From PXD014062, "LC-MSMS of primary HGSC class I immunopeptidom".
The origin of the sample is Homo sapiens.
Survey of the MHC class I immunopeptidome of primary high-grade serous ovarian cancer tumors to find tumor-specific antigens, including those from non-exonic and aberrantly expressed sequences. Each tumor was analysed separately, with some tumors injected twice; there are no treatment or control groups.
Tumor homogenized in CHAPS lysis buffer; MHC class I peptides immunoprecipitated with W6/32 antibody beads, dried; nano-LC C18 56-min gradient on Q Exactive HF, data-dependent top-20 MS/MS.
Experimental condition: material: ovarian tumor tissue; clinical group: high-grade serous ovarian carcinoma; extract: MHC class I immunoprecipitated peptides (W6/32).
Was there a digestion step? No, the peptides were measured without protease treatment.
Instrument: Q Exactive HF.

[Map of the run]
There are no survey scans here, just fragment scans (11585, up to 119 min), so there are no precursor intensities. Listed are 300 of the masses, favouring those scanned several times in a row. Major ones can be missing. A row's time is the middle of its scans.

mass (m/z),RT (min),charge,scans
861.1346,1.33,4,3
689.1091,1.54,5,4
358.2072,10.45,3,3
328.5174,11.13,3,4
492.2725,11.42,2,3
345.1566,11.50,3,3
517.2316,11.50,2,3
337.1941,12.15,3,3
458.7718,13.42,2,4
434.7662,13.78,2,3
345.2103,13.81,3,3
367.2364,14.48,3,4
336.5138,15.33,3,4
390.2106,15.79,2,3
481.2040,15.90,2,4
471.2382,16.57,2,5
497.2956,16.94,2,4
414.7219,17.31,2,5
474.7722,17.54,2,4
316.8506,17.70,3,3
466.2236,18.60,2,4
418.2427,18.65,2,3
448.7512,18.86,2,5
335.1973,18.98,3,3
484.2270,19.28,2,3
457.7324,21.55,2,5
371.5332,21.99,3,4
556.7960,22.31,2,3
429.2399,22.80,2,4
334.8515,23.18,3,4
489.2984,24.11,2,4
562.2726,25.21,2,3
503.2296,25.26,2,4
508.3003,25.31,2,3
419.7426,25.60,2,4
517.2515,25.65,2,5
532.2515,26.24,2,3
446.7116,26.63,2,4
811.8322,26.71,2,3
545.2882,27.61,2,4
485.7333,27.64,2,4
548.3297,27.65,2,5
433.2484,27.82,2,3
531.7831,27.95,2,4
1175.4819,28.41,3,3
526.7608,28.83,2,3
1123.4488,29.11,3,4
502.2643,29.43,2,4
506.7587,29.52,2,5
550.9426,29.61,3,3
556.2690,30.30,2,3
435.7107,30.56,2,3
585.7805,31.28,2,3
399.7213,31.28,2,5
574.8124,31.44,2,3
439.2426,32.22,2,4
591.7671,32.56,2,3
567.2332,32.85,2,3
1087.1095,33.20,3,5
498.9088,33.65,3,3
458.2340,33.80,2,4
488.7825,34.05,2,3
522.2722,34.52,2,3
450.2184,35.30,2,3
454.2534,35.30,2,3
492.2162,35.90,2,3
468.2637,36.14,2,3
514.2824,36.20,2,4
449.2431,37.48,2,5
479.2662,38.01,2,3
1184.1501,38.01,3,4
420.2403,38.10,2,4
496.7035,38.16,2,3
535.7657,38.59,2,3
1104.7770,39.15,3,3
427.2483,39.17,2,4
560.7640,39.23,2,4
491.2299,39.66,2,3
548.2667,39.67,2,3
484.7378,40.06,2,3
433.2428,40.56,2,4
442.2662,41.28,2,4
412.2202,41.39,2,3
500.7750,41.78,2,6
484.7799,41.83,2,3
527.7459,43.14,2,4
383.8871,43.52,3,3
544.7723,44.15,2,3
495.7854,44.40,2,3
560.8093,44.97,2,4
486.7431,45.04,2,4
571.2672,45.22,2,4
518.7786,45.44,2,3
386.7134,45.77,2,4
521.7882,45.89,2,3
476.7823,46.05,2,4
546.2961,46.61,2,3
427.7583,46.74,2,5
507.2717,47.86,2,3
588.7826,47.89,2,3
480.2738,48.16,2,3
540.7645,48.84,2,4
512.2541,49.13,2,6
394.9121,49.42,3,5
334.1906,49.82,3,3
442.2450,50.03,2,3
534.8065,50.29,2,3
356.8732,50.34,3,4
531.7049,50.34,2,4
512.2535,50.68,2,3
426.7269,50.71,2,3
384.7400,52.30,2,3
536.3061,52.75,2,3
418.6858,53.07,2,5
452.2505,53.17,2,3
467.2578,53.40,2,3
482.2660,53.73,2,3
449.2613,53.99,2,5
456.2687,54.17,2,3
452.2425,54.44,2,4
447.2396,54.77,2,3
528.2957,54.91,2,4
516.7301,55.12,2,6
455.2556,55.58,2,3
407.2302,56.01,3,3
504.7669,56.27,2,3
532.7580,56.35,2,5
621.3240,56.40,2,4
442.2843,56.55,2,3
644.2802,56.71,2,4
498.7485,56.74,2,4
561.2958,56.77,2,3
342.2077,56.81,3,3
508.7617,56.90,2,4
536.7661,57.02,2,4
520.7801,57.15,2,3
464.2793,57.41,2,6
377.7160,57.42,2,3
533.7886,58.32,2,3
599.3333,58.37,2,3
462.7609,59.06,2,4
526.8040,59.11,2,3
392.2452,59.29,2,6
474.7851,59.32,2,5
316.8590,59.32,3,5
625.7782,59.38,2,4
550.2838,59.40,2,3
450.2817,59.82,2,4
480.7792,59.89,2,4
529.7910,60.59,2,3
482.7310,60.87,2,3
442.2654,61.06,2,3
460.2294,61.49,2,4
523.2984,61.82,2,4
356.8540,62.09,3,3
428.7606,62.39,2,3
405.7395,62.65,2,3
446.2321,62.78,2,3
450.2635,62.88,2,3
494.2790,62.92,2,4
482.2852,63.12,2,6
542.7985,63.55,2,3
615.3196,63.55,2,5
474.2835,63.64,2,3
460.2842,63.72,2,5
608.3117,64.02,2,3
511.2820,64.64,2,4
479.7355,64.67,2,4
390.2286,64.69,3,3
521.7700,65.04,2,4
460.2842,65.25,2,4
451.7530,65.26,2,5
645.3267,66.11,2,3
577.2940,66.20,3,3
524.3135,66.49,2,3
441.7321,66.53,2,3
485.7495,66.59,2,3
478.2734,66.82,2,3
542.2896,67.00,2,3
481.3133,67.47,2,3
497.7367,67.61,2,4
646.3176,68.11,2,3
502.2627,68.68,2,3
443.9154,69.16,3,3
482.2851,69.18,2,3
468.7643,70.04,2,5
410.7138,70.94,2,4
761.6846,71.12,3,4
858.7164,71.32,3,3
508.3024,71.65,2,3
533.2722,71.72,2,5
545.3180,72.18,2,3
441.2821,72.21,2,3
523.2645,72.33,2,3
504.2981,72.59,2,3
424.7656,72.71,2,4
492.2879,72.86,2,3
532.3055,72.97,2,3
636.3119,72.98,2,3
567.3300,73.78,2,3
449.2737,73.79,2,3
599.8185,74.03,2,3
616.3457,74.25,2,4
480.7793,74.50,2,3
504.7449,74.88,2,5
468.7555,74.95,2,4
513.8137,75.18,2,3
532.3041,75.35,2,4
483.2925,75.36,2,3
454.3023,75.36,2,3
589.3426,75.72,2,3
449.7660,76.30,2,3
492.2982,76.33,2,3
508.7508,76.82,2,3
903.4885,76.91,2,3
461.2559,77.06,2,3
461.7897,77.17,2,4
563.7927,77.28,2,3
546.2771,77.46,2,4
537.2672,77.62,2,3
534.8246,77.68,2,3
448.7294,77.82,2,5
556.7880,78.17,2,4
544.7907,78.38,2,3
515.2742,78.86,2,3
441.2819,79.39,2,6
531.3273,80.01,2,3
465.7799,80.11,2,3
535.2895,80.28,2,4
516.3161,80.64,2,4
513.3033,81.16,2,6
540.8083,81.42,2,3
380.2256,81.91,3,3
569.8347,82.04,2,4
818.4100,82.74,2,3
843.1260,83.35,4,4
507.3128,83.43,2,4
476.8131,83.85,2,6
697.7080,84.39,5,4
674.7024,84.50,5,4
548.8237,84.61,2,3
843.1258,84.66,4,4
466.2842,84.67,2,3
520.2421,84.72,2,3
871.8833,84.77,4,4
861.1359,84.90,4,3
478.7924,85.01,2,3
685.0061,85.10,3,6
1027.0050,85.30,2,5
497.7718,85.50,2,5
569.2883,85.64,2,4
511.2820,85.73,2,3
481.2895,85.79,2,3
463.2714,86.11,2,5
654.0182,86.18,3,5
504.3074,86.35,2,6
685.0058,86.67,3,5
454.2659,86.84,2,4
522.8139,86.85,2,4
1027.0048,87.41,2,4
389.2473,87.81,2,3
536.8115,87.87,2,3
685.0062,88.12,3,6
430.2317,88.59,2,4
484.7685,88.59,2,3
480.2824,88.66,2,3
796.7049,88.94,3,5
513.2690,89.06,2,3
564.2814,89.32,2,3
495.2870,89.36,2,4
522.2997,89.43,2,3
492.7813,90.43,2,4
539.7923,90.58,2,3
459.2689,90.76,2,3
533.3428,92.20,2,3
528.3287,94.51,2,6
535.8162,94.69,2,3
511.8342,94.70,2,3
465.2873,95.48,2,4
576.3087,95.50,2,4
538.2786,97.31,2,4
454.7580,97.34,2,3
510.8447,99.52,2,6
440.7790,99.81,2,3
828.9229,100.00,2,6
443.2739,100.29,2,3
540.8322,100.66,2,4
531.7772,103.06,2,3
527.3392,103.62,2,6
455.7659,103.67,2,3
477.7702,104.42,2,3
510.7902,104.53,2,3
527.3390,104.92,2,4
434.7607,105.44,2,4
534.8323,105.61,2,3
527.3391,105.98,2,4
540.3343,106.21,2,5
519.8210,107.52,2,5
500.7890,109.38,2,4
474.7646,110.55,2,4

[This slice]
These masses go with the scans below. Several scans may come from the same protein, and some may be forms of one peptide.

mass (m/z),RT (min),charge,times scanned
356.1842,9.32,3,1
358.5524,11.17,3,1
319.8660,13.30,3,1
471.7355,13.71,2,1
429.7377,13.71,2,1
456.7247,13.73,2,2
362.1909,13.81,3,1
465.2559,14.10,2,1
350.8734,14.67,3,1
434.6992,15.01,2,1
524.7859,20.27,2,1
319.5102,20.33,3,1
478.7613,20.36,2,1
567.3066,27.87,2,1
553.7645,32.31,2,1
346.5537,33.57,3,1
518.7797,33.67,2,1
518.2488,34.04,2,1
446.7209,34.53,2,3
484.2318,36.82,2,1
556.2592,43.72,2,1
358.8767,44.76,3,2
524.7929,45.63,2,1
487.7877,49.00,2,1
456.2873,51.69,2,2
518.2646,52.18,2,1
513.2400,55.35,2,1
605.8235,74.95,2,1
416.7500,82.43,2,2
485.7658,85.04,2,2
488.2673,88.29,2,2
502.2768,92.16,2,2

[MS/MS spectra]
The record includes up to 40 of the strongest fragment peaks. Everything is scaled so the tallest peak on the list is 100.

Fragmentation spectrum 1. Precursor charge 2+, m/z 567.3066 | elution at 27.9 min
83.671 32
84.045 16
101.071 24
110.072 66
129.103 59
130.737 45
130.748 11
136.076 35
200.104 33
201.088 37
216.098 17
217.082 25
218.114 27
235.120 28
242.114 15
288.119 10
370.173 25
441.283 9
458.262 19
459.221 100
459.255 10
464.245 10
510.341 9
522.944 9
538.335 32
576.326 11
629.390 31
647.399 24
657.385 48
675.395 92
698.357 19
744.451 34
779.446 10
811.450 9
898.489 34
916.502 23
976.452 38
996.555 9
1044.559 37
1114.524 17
Possible sequences:
* HPKVNVPGSQA: near certain, 99%
Protein: Nucleobindin-1 (NUCB1, Q02818)
Ion assignments: 218.114: y2, 459.221: y5, 996.555: y10, 235.120: b2, 576.326: b5, 675.395: b6, 916.502: b9, 1044.559: b10, 200.104: y2-H2O, 201.088: y2-NH3, 288.119: y3-NH3, 657.385: b6-H2O, 811.450: b8-H2O, 898.489: b9-H2O, 647.399: a6, 216.098: internal SQ, 242.114: internal PGS, 370.173: internal PGSQ, 441.283: internal KVNV, 538.335: internal PKVNV, 84.045: immonium Q-NH3, 101.071: immonium Q, 110.072: immonium H

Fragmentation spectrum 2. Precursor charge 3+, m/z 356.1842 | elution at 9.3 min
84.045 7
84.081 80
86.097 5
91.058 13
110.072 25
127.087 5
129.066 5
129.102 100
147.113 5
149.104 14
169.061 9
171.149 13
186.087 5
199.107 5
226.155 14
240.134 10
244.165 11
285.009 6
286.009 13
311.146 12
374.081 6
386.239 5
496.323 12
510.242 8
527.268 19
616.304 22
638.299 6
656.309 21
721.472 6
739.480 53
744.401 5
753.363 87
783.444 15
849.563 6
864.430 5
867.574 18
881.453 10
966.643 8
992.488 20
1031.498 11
Possible sequences:
* GQKPEQRSH: near certain, 99%
Protein: Histone H1.10 (H1-10, Q92522)
Ion assignments: 527.268: y4, 656.309: y5, 753.363: y6, 881.453: y7, 186.087: b2, 510.242: y4-NH3, 638.299: y5-H2O, 864.430: y7-NH3, 992.488: y8-NH3, 169.061: b2-NH3, 84.045: immonium E-H2O, 84.081: immonium K-NH3, 110.072: immonium H

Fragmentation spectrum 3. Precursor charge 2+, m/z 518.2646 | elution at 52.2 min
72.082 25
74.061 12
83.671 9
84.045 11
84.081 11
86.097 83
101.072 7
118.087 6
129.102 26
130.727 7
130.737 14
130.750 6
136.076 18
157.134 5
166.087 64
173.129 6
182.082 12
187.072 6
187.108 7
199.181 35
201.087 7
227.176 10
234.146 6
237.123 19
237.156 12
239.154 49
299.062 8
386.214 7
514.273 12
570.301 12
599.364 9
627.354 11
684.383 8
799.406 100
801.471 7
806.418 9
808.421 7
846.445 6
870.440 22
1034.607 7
Possible sequences:
* TQRQLGDAF: near certain, 99%
Protein: Arfaptin-1 (ARFIP1, P53367)
Ion assignments: 166.087: y1, 237.123: y2, 806.418: y7, 386.214: b3, 514.273: b4, 627.354: b5, 684.383: b6, 799.406: b7, 870.440: b8, 74.061: a1, 599.364: a5, 187.072: internal DA, 84.045: immonium Q-NH3, 86.097: immonium L/I, 101.072: immonium Q

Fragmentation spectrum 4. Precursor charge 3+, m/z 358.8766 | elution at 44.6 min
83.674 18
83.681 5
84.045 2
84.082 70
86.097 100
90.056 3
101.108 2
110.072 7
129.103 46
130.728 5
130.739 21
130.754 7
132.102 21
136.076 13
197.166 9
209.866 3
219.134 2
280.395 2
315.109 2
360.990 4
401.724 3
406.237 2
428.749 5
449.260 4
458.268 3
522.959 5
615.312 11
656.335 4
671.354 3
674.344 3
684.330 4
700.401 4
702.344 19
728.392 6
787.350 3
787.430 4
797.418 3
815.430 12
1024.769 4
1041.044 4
Possible sequences: no confident match

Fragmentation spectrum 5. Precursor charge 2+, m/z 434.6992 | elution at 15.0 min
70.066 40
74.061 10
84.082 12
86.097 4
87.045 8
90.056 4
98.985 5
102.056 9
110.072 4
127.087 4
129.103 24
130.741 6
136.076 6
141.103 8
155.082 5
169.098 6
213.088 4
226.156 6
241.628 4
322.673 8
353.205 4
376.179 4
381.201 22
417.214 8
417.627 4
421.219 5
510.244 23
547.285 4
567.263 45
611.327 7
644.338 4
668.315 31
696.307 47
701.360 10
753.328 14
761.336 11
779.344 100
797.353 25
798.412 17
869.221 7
Possible sequences: unknown

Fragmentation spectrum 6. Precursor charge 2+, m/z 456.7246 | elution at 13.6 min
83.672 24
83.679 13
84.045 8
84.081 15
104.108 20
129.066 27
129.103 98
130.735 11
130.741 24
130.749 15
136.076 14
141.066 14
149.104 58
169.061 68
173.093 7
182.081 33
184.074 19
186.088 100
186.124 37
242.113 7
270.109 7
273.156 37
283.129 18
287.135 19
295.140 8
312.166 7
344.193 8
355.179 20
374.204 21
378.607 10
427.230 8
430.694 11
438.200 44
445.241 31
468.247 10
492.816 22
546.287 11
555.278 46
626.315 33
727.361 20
Possible sequences:
* GQTASGKTY: very likely, 90%
* GQTGTGKTY: long shot, 10%
The evidence is split between these peptides.
Protein: Centromere-associated protein E (CENPE, Q02224)
Ion assignments, taking the likeliest candidate: 182.081: y1, 283.129: y2, 468.247: y4, 555.278: y5, 626.315: y6, 727.361: y7, 186.088: b2, 287.135: b3, 355.179: y7-H2O++, 169.061: b2-NH3, 270.109: b3-NH3, 273.156: internal SGK, 344.193: internal ASGK, 374.204: internal SGKT, 84.045: immonium Q-NH3, 84.081: immonium K-NH3, 136.076: immonium Y

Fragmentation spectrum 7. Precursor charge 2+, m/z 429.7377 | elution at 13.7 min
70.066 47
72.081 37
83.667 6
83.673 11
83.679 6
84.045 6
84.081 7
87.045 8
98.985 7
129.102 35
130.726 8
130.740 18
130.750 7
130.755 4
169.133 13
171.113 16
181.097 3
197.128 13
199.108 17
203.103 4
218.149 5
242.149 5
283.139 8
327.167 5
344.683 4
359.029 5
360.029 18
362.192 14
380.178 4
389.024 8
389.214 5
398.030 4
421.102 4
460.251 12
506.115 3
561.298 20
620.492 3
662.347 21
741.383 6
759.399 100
Possible sequences:
* VPTTAGNKA: near certain, 99%
Protein: Actin nucleation-promoting factor WASL (WASL, O00401)
Ion assignments: 218.149: y2, 389.214: y4, 460.251: y5, 561.298: y6, 662.347: y7, 759.399: y8, 197.128: b2, 741.383: y8-H2O, 169.133: a2, 171.113: internal PT-CO, 181.097: internal PT-H2O, 199.108: internal PT, 203.103: internal TT, 70.066: immonium P, 72.081: immonium V, 84.081: immonium K-NH3

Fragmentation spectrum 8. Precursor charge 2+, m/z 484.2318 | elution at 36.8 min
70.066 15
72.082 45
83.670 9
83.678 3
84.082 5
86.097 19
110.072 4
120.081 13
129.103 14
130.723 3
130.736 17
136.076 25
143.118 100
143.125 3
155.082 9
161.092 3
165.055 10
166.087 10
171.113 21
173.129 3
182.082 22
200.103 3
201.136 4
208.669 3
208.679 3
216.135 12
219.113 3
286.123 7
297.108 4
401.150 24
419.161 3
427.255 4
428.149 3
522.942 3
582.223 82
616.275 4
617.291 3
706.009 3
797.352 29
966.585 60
Possible sequences:
* AVSKPGMDY: near certain, 99%
Protein: Probable E3 ubiquitin-protein ligase IRF2BPL (IRF2BPL, Q9H1B7)
Ion assignments: 182.082: y1, 297.108: y2, 428.149: y3, 582.223: y5, 797.352: y7, 171.113: b2, 143.118: a2, 155.082: internal PG, 216.135: internal SK, 286.123: internal PGM, 401.150: internal PGMD, 70.066: immonium P, 72.082: immonium V, 84.082: immonium K-NH3, 136.076: immonium Y

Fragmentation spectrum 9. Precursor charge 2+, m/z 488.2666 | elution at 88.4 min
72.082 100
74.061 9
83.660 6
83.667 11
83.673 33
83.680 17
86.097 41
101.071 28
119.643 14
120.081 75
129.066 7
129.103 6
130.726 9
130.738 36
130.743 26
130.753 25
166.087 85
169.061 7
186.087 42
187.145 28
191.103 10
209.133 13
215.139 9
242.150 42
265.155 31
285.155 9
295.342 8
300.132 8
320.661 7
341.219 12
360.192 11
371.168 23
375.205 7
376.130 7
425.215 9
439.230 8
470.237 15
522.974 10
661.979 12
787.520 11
Possible sequences:
* GQNAVLQVF: near certain, 99%
Protein: Transmembrane protease serine 3 (TMPRSS3, P57727)
Ion assignments: 166.087: y1, 265.155: y2, 186.087: b2, 300.132: b3, 371.168: b4, 470.237: b5, 375.205: y3-H2O, 169.061: b2-NH3, 242.150: internal LQ, 285.155: internal NAV, 341.219: internal VLQ, 72.082: immonium V, 86.097: immonium L/I, 101.071: immonium Q, 120.081: immonium F

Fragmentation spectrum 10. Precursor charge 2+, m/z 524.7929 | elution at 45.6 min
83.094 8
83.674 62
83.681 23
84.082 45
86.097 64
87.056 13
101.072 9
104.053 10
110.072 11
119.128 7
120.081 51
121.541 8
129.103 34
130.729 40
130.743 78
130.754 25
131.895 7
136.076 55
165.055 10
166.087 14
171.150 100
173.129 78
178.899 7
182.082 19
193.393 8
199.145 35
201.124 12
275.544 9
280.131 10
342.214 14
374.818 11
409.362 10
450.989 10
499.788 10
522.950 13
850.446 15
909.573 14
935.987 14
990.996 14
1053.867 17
Possible sequences:
* VVNKVTQNF: long shot, 30%
* something unlisted: likely, 70%
Protein: Nipped-B-like protein (NIPBL, Q6KC79), if the peptide is right
Ion assignments: 166.087: y1, 280.131: y2, 850.446: y7, 199.145: b2, 171.150: a2, 342.214: internal VNK, 84.082: immonium K-NH3, 87.056: immonium N, 101.072: immonium Q, 120.081: immonium F

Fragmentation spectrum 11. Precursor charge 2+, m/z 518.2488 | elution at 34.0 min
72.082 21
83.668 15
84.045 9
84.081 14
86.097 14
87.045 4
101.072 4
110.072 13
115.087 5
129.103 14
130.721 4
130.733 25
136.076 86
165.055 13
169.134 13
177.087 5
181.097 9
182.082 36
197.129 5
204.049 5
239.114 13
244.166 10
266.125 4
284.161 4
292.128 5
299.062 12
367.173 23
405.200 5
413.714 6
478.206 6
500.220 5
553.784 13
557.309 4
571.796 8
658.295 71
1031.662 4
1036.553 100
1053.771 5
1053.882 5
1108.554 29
Possible sequences:
* YQTHQPVY: very likely, 90%
Protein: BAG family molecular chaperone regulator 3 (BAG3, O95817)
Ion assignments: 182.082: y1, 292.128: b2, 658.295: b5, 367.173: internal QTH, 72.082: immonium V, 84.045: immonium Q-NH3, 101.072: immonium Q, 110.072: immonium H, 136.076: immonium Y

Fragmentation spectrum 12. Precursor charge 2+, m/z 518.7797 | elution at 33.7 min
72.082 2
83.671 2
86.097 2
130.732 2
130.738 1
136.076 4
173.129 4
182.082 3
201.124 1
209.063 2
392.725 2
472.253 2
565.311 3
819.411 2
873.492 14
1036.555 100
Possible sequences:
* SIRDGVRAY: near certain, 99%
Protein: Quinone oxidoreductase-like protein 1 (CRYZL1, O95825)
Ion assignments: 182.082: y1, 565.311: y5, 201.124: b2, 472.253: b4, 392.725: b7++, 819.411: y7-NH3, 173.129: a2, 1036.555: p, 72.082: immonium V, 86.097: immonium L/I, 136.076: immonium Y

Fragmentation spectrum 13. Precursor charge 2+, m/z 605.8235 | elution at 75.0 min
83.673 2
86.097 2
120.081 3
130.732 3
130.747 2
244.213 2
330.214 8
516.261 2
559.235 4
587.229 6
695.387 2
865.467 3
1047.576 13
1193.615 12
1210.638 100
Possible sequences:
* RLMDRPIFY: toss-up, 60%
* something unlisted: toss-up, 40%
Protein: N-acetylgalactosamine-6-sulfatase (GALNS, P34059), if the peptide is right
Ion assignments: 695.387: y5, 516.261: b4, 865.467: b7-NH3, 1210.638: p, 86.097: immonium L/I, 120.081: immonium F

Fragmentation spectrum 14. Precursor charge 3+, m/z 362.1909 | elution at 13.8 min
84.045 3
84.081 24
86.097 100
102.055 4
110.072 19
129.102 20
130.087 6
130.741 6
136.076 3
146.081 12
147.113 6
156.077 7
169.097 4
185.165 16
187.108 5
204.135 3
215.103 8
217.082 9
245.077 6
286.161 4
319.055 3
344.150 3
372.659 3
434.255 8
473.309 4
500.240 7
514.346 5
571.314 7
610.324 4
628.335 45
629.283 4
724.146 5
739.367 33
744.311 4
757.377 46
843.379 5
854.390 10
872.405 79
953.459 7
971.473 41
Possible sequences:
* IVDEGHRMK: near certain, 99%
Protein: SWI/SNF-related matrix-associated actin-dependent regulator of chromatin subfamily A member 2 (SMARCA2, P51531) (or a close relative)
Ion assignments: 147.113: y1, 434.255: y3, 571.314: y4, 286.161: y4++, 628.335: y5, 757.377: y6, 872.405: y7, 971.473: y8, 129.102: y1-H2O, 130.087: y1-NH3, 739.367: y6-H2O, 854.390: y7-H2O, 953.459: y8-H2O, 185.165: a2, 187.108: internal VD-CO, 215.103: internal VD, 217.082: internal DE-CO, 245.077: internal DE, 84.045: immonium E-H2O, 84.081: immonium K-NH3, 86.097: immonium L/I, 102.055: immonium E, 110.072: immonium H

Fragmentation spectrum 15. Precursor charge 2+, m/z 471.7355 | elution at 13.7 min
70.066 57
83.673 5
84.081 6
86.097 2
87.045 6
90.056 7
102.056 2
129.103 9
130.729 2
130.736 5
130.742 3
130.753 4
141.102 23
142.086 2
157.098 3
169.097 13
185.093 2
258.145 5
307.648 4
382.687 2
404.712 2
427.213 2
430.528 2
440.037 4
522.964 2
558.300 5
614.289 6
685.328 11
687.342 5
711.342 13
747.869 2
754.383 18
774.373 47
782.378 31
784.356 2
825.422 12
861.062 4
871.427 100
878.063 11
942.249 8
Possible sequences:
* APSERSGPAA: near certain, 98%
Protein: Segment polarity protein dishevelled homolog DVL-3 (DVL3, Q92997)
Ion assignments: 90.056: y1, 258.145: y3, 558.300: y6, 687.342: y7, 774.373: y8, 871.427: y9, 169.097: b2, 685.328: b7, 782.378: b8, 427.213: b9++, 382.687: b8-H2O++, 141.102: a2, 754.383: a8, 157.098: internal PS-CO, 185.093: internal PS, 614.289: internal PSERSG, 70.066: immonium P, 102.056: immonium E

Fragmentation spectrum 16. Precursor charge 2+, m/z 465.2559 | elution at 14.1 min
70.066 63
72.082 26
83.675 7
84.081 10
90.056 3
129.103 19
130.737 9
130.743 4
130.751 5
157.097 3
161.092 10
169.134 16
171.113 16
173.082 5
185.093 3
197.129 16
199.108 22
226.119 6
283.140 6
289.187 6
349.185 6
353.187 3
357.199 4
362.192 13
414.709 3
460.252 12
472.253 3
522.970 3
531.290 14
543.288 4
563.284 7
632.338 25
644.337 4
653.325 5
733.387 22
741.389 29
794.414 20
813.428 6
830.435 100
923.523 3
Relative to scan 7, the neutral mass is about 71.04 Da heavier. The peaks in common include that scan's b2. Shifted by that mass: that scan's y2 to 289.187 (y3 here), y4 to 460.252 (y5 here), y5 to 531.290 (y6 here), y6 to 632.338 (y7 here), y7 to 733.387 (y8 here).
Possible sequences:
* VPTTAGNKAA: near certain, 99%
Protein: Actin nucleation-promoting factor WASL (WASL, O00401)
Ion assignments: 90.056: y1, 161.092: y2, 289.187: y3, 460.252: y5, 531.290: y6, 632.338: y7, 733.387: y8, 830.435: y9, 197.129: b2, 169.134: a2, 171.113: internal PT-CO, 199.108: internal PT, 70.066: immonium P, 72.082: immonium V, 84.081: immonium K-NH3

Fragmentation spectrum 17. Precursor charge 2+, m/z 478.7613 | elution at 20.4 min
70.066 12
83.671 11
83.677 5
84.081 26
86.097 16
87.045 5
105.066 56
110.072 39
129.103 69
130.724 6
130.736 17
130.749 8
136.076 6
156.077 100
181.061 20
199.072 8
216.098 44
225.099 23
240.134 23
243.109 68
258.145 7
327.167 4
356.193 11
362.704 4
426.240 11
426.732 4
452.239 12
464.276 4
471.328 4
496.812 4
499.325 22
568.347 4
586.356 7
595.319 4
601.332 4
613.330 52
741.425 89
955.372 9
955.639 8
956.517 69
Possible sequences:
* SQKEKLSH: toss-up, 50%
* SQKGSLISH: toss-up, 40%
The evidence is split between these peptides.
Ion assignments, taking the likeliest candidate: 156.077: y1, 243.109: y2, 356.193: y3, 613.330: y5, 741.425: y6, 216.098: b2, 601.332: b5, 225.099: y2-H2O, 595.319: y5-H2O, 362.704: y6-NH3++, 426.240: y7-H2O++, 426.732: y7-NH3++, 199.072: b2-NH3, 327.167: b3-NH3, 956.517: p, 240.134: internal KE-H2O, 258.145: internal KE, 499.325: internal KEKL, 84.081: immonium K-NH3, 86.097: immonium L/I, 110.072: immonium H

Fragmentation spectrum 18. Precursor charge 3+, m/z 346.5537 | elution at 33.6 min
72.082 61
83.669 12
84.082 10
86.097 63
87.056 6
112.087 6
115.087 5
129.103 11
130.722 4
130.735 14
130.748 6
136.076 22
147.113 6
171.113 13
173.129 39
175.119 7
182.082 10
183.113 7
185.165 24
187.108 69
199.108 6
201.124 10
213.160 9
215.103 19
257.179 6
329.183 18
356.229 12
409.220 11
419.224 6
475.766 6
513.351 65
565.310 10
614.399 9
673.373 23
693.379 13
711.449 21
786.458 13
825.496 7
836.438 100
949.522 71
Possible sequences:
* VLNPTPIKR: near certain, 99%
Protein: Rho-related GTP-binding protein RhoG (RHOG, P84095)
Ion assignments: 175.119: y1, 513.351: y4, 257.179: y4++, 614.399: y5, 711.449: y6, 356.229: y6++, 825.496: y7, 213.160: b2, 185.165: a2, 72.082: immonium V, 84.082: immonium K-NH3, 86.097: immonium L/I, 87.056: immonium N, 112.087: immonium R-NH3

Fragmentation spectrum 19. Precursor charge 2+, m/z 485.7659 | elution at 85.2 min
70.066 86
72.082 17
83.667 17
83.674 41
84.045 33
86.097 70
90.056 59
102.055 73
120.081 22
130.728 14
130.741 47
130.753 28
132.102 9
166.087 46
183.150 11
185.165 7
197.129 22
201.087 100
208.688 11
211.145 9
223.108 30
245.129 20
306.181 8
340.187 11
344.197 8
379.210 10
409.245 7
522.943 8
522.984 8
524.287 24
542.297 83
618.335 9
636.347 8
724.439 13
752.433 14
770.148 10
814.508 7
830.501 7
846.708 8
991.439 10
Possible sequences:
* VPFPTPLEA: near certain, 98%
Protein: EKC/KEOPS complex subunit LAGE3 (LAGE3, Q14657)
Ion assignments: 90.056: y1, 197.129: b2, 344.197: b3, 542.297: b5, 752.433: b7, 201.087: y2-H2O, 524.287: b5-H2O, 724.439: a7, 183.150: internal PL-CO, 211.145: internal PL, 245.129: internal PF, 340.187: internal PLE, 409.245: internal PTPL, 70.066: immonium P, 72.082: immonium V, 84.045: immonium E-H2O, 86.097: immonium L/I, 102.055: immonium E, 120.081: immonium F

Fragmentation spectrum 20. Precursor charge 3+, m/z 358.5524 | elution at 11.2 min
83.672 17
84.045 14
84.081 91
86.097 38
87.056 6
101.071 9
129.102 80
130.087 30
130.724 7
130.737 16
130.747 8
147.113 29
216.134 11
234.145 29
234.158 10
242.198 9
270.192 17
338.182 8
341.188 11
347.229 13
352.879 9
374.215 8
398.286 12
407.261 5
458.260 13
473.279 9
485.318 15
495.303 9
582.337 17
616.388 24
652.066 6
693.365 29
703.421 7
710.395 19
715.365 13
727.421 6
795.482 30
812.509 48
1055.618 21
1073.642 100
Possible sequences:
* RIKSNQISK: near certain, 99%
Protein: SIN3-HDAC complex-associated factor (SINHCAF, Q9NP50)
Ion assignments: 147.113: y1, 234.145: y2, 347.229: y3, 270.192: b2, 398.286: b3, 485.318: b4, 727.421: b6, 129.102: y1-H2O, 130.087: y1-NH3, 216.134: y2-H2O, 458.260: y4-NH3, 234.158: b4-H2O++, 582.337: b5-NH3, 710.395: b6-NH3, 242.198: a2, 352.879: p-NH3+++, 1073.642: p, 84.045: immonium Q-NH3, 84.081: immonium K-NH3, 86.097: immonium L/I, 87.056: immonium N, 101.071: immonium Q

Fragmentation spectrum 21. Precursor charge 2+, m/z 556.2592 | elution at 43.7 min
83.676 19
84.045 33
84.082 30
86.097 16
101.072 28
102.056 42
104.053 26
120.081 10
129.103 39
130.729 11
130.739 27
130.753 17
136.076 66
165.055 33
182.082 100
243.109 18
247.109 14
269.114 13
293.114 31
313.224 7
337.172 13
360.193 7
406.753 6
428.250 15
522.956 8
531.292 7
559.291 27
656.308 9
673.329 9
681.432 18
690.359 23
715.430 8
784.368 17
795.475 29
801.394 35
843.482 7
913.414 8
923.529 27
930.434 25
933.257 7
Possible sequences:
* KLADMNQEY: near certain, 99%
Protein: Probable ATP-dependent RNA helicase DDX60 (DDX60, Q8IY21)
Ion assignments: 182.082: y1, 313.224: b3, 428.250: b4, 559.291: b5, 673.329: b6, 337.172: b6++, 801.394: b7, 930.434: b8, 293.114: y2-H2O, 656.308: b6-NH3, 784.368: b7-NH3, 913.414: b8-NH3, 243.109: internal NQ, 84.045: immonium E-H2O, 84.082: immonium K-NH3, 86.097: immonium L/I, 101.072: immonium Q, 102.056: immonium E, 104.053: immonium M, 136.076: immonium Y

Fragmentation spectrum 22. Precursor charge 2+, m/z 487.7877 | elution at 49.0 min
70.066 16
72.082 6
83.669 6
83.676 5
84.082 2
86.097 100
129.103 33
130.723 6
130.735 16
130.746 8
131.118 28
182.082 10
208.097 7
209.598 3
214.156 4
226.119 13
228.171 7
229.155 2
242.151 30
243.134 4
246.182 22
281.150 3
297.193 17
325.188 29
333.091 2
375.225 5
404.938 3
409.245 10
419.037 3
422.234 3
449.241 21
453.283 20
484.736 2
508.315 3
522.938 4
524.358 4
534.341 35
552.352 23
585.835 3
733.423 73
Possible sequences:
* IQPGAVKVY: near certain, 99%
Protein: Complement C3 (C3, P01024)
Ion assignments: 182.082: y1, 281.150: y2, 409.245: y3, 508.315: y4, 733.423: y7, 242.151: b2, 214.156: a2, 226.119: internal QP, 228.171: internal VK, 325.188: internal PGAV, 453.283: internal PGAVK, 552.352: internal PGAVKV, 70.066: immonium P, 72.082: immonium V, 84.082: immonium K-NH3, 86.097: immonium L/I

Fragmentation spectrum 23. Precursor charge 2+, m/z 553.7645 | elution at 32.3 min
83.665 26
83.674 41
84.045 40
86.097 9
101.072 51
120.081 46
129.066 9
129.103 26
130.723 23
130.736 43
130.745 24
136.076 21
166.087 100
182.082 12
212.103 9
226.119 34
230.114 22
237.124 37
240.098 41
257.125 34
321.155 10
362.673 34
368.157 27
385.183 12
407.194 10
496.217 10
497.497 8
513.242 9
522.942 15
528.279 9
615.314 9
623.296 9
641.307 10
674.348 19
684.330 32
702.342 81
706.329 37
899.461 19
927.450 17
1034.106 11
Possible sequences:
* QQQQQTQAF: near certain, 99%
Protein: Nuclear receptor coactivator 3 (NCOA3, Q9Y6Q9)
Ion assignments: 166.087: y1, 237.124: y2, 257.125: b2, 385.183: b3, 513.242: b4, 641.307: b5, 240.098: b2-NH3, 368.157: b3-NH3, 496.217: b4-NH3, 623.296: b5-H2O, 101.072: a1, 84.045: immonium Q-NH3, 120.081: immonium F

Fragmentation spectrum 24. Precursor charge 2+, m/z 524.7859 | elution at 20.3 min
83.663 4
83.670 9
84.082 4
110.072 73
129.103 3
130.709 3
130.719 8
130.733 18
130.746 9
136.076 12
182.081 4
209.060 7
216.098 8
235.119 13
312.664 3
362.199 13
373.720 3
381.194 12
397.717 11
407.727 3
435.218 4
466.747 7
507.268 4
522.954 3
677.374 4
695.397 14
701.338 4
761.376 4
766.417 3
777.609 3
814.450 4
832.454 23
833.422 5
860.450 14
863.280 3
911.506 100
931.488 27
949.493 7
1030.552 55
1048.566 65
Possible sequences:
* HPQRQNVAV: near certain, 99%
Protein: Zyxin (ZYX, Q15942)
Ion assignments: 814.450: y7, 407.727: y7++, 911.506: y8, 235.119: b2, 761.376: b6, 381.194: b6++, 860.450: b7, 931.488: b8, 832.454: a7, 1048.566: p, 110.072: immonium H

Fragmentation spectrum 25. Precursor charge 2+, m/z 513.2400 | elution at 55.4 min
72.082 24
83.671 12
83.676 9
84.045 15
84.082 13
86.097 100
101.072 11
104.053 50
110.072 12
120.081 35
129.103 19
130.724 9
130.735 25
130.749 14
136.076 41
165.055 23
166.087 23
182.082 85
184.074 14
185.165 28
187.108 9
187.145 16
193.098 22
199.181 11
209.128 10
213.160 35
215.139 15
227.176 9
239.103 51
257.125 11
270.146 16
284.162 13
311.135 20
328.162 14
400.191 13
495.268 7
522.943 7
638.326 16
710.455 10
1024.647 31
Possible sequences:
* QQALSQMGY: near certain, 99%
Protein: Peflin (PEF1, Q9UBV8)
Ion assignments: 182.082: y1, 239.103: y2, 257.125: b2, 328.162: b3, 311.135: b3-NH3, 638.326: b6-H2O, 101.072: a1, 84.045: immonium Q-NH3, 86.097: immonium L/I, 104.053: immonium M, 136.076: immonium Y

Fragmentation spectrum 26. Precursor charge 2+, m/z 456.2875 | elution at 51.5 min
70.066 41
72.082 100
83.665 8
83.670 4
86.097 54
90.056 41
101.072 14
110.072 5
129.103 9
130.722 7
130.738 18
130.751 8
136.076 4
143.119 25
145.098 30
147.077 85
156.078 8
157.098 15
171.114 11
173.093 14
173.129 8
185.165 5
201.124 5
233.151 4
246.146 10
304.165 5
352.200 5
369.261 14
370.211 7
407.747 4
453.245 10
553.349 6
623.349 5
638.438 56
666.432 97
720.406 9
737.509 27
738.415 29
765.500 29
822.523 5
Possible sequences:
* IVRPSIVGA: near certain, 99%
Protein: Fatty acyl-CoA reductase 1 (FAR1, Q8WVX9)
Ion assignments: 90.056: y1, 147.077: y2, 246.146: y3, 369.261: b3, 553.349: b5, 666.432: b6, 765.500: b7, 822.523: b8, 185.165: a2, 638.438: a6, 737.509: a7, 129.103: internal VG-CO, 157.098: internal VG, 173.129: internal SI-CO, 201.124: internal SI, 70.066: immonium P, 72.082: immonium V, 86.097: immonium L/I

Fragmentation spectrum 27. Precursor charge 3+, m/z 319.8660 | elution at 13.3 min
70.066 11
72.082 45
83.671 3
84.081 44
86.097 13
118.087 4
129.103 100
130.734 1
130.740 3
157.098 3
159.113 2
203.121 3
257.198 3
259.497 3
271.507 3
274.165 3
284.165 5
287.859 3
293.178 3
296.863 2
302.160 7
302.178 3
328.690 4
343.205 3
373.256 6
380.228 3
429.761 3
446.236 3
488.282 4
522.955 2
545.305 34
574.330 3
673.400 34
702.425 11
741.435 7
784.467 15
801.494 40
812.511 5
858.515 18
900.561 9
Possible sequences:
* GVKKGDRVV: near certain, 99%
Protein: Acetoacetyl-CoA synthetase (AACS, Q86V21)
Ion assignments: 118.087: y1, 373.256: y3, 488.282: y4, 545.305: y5, 673.400: y6, 801.494: y7, 900.561: y8, 157.098: b2, 741.435: b7, 328.690: y6-NH3++, 784.467: y7-NH3, 284.165: b6-H2O++, 129.103: a2, 257.198: a3, 72.082: immonium V, 84.081: immonium K-NH3

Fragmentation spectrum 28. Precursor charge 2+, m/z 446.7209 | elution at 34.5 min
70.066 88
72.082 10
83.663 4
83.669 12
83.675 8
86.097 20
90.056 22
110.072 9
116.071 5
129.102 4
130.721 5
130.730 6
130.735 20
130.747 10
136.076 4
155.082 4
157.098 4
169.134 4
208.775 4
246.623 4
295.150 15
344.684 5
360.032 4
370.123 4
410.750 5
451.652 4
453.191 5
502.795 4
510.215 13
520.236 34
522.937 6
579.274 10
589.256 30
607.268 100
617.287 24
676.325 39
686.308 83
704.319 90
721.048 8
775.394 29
Possible sequences:
* SPMHGPPVA: near certain, 99%
Protein: Actin-binding protein WASF3 (WASF3, Q9UPY6)
Ion assignments: 90.056: y1, 453.191: b4, 510.215: b5, 607.268: b6, 704.319: b7, 589.256: b6-H2O, 686.308: b7-H2O, 157.098: a2, 579.274: a6, 676.325: a7, 155.082: internal GP, 520.236: internal PMHGP, 617.287: internal PMHGPP, 70.066: immonium P, 72.082: immonium V, 110.072: immonium H

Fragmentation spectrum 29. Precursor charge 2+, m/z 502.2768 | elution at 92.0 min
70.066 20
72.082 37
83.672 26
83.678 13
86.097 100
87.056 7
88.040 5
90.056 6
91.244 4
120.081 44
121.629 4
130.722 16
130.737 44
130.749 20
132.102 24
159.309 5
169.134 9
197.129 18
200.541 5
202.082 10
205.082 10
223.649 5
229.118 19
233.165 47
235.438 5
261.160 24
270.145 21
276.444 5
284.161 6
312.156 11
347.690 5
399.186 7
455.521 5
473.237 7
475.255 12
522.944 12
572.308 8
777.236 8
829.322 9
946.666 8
Possible sequences:
* FIVDPVSNL: likely, 75%
* something unlisted: long shot, 25%
Protein: Desmoplakin (DSP, P15924), if the peptide is right
Ion assignments: 132.102: y1, 261.160: b2, 475.255: b4, 572.308: b5, 229.118: y2-NH3, 233.165: a2, 169.134: internal PV-CO, 197.129: internal PV, 202.082: internal SN, 284.161: internal PVS, 312.156: internal VDP, 399.186: internal DPVS, 70.066: immonium P, 72.082: immonium V, 86.097: immonium L/I, 87.056: immonium N, 88.040: immonium D, 120.081: immonium F

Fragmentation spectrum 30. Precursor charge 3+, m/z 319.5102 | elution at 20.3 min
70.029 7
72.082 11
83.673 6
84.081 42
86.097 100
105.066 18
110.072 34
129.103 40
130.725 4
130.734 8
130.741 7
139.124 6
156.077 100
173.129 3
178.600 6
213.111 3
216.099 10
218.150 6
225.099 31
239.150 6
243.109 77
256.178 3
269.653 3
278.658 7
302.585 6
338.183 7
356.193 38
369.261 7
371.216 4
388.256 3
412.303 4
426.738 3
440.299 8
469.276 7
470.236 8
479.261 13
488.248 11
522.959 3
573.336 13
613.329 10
Possible sequences:
* SQKGSLISH: near certain, 99%
Protein: Zinc finger protein 417 (ZNF417, Q8TAU3) (or a close relative)
Ion assignments: 156.077: y1, 243.109: y2, 356.193: y3, 178.600: y3++, 469.276: y4, 278.658: y5++, 613.329: y6, 371.216: y7++, 216.099: b2, 488.248: b5, 225.099: y2-H2O, 338.183: y3-H2O, 269.653: y5-H2O++, 470.236: b5-H2O, 84.081: immonium K-NH3, 86.097: immonium L/I, 110.072: immonium H

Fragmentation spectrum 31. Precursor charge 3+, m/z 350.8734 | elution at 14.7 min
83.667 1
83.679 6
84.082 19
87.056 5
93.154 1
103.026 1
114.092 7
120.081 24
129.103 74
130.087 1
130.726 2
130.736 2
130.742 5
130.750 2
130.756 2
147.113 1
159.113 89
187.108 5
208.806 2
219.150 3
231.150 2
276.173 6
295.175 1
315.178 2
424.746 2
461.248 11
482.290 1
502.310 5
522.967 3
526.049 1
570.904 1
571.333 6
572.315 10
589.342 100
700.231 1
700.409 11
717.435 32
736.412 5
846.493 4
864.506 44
Possible sequences:
* SVFKSARQK: near certain, 99%
Protein: SWI/SNF-related matrix-associated actin-dependent regulator of chromatin subfamily A member 2 (SMARCA2, P51531)
Ion assignments: 147.113: y1, 502.310: y4, 589.342: y5, 295.175: y5++, 717.435: y6, 864.506: y7, 482.290: y8++, 187.108: b2, 129.103: y1-H2O, 130.087: y1-NH3, 571.333: y5-H2O, 572.315: y5-NH3, 700.409: y6-NH3, 846.493: y7-H2O, 159.113: a2, 276.173: internal FK, 315.178: internal SAR, 84.082: immonium K-NH3, 120.081: immonium F

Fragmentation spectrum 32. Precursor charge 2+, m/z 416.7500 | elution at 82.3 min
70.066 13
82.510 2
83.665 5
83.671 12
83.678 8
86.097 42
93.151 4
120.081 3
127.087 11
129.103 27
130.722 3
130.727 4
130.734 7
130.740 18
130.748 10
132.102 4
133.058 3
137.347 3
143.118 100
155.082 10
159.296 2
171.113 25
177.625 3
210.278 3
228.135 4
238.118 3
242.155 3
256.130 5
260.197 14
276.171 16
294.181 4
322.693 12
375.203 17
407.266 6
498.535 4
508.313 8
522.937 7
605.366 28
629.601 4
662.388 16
Possible sequences:
* GLGPTFKL: near certain, 99%
Protein: BBSome complex member BBS1 (BBS1, Q8NFJ9)
Ion assignments: 132.102: y1, 260.197: y2, 407.266: y3, 508.313: y4, 605.366: y5, 662.388: y6, 171.113: b2, 228.135: b3, 294.181: y5-H2O++, 322.693: y6-H2O++, 143.118: a2, 127.087: internal GP-CO, 155.082: internal GP, 238.118: internal GPT-H2O, 256.130: internal GPT, 276.171: internal FK, 70.066: immonium P, 86.097: immonium L/I, 120.081: immonium F

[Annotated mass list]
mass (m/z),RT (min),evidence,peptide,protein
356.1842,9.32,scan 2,GQKPEQRSH,H1-10
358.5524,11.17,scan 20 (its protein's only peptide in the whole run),RIKSNQISK,SINHCAF (rests on one peptide)
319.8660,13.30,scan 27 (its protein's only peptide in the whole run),GVKKGDRVV,AACS (rests on one peptide)
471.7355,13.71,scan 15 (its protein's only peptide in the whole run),APSERSGPAA,DVL3 (rests on one peptide)
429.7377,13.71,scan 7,VPTTAGNKA,WASL
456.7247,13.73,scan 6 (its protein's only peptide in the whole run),GQTASGKTY,CENPE (rests on one peptide)
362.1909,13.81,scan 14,IVDEGHRMK,SMARCA2 (or a close relative)
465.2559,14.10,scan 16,VPTTAGNKAA,WASL
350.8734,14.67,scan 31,SVFKSARQK,SMARCA2
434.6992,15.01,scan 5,no label,-
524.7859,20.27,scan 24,HPQRQNVAV,ZYX
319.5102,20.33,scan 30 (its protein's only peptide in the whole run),SQKGSLISH,ZNF417 (or a close relative) (rests on one peptide)
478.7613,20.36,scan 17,SQKEKLSH (only a guess),-
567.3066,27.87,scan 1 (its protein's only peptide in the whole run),HPKVNVPGSQA,NUCB1 (rests on one peptide)
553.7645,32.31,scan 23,QQQQQTQAF,NCOA3
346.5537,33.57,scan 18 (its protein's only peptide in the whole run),VLNPTPIKR,RHOG (rests on one peptide)
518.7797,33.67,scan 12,SIRDGVRAY,CRYZL1
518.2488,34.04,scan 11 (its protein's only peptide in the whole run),YQTHQPVY,BAG3 (rests on one peptide)
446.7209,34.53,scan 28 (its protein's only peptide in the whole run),SPMHGPPVA,WASF3 (rests on one peptide)
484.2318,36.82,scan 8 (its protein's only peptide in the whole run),AVSKPGMDY,IRF2BPL (rests on one peptide)
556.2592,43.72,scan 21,KLADMNQEY,DDX60
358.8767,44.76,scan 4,no label,-
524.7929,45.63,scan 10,VVNKVTQNF (only a guess),"NIPBL, if the peptide is right"
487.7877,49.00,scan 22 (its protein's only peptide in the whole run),IQPGAVKVY,C3 (rests on one peptide)
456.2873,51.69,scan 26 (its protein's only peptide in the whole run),IVRPSIVGA,FAR1 (rests on one peptide)
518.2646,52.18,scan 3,TQRQLGDAF,ARFIP1
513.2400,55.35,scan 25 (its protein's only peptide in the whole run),QQALSQMGY,PEF1 (rests on one peptide)
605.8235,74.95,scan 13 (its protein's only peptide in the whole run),RLMDRPIFY (uncertain),"GALNS, if the peptide is right (rests on one peptide)"
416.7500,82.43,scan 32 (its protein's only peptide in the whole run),GLGPTFKL,BBS1 (rests on one peptide)
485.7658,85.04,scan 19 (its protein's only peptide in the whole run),VPFPTPLEA,LAGE3 (rests on one peptide)
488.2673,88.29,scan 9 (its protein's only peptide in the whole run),GQNAVLQVF,TMPRSS3 (rests on one peptide)
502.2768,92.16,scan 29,FIVDPVSNL (uncertain),"DSP, if the peptide is right"

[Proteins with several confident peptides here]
- Scans 7 and 16: 2 peptides of Actin nucleation-promoting factor WASL (WASL, O00401). These scans cover residues 399-408 of its 505 residues.
- Scans 14 and 31: 2 peptides of SWI/SNF-related matrix-associated actin-dependent regulator of chromatin subfamily A member 2 (SMARCA2, P51531). These scans cover residues 849-857 and 1497-1505 of its 1590 residues. 1 of the peptides could also come from a close relative.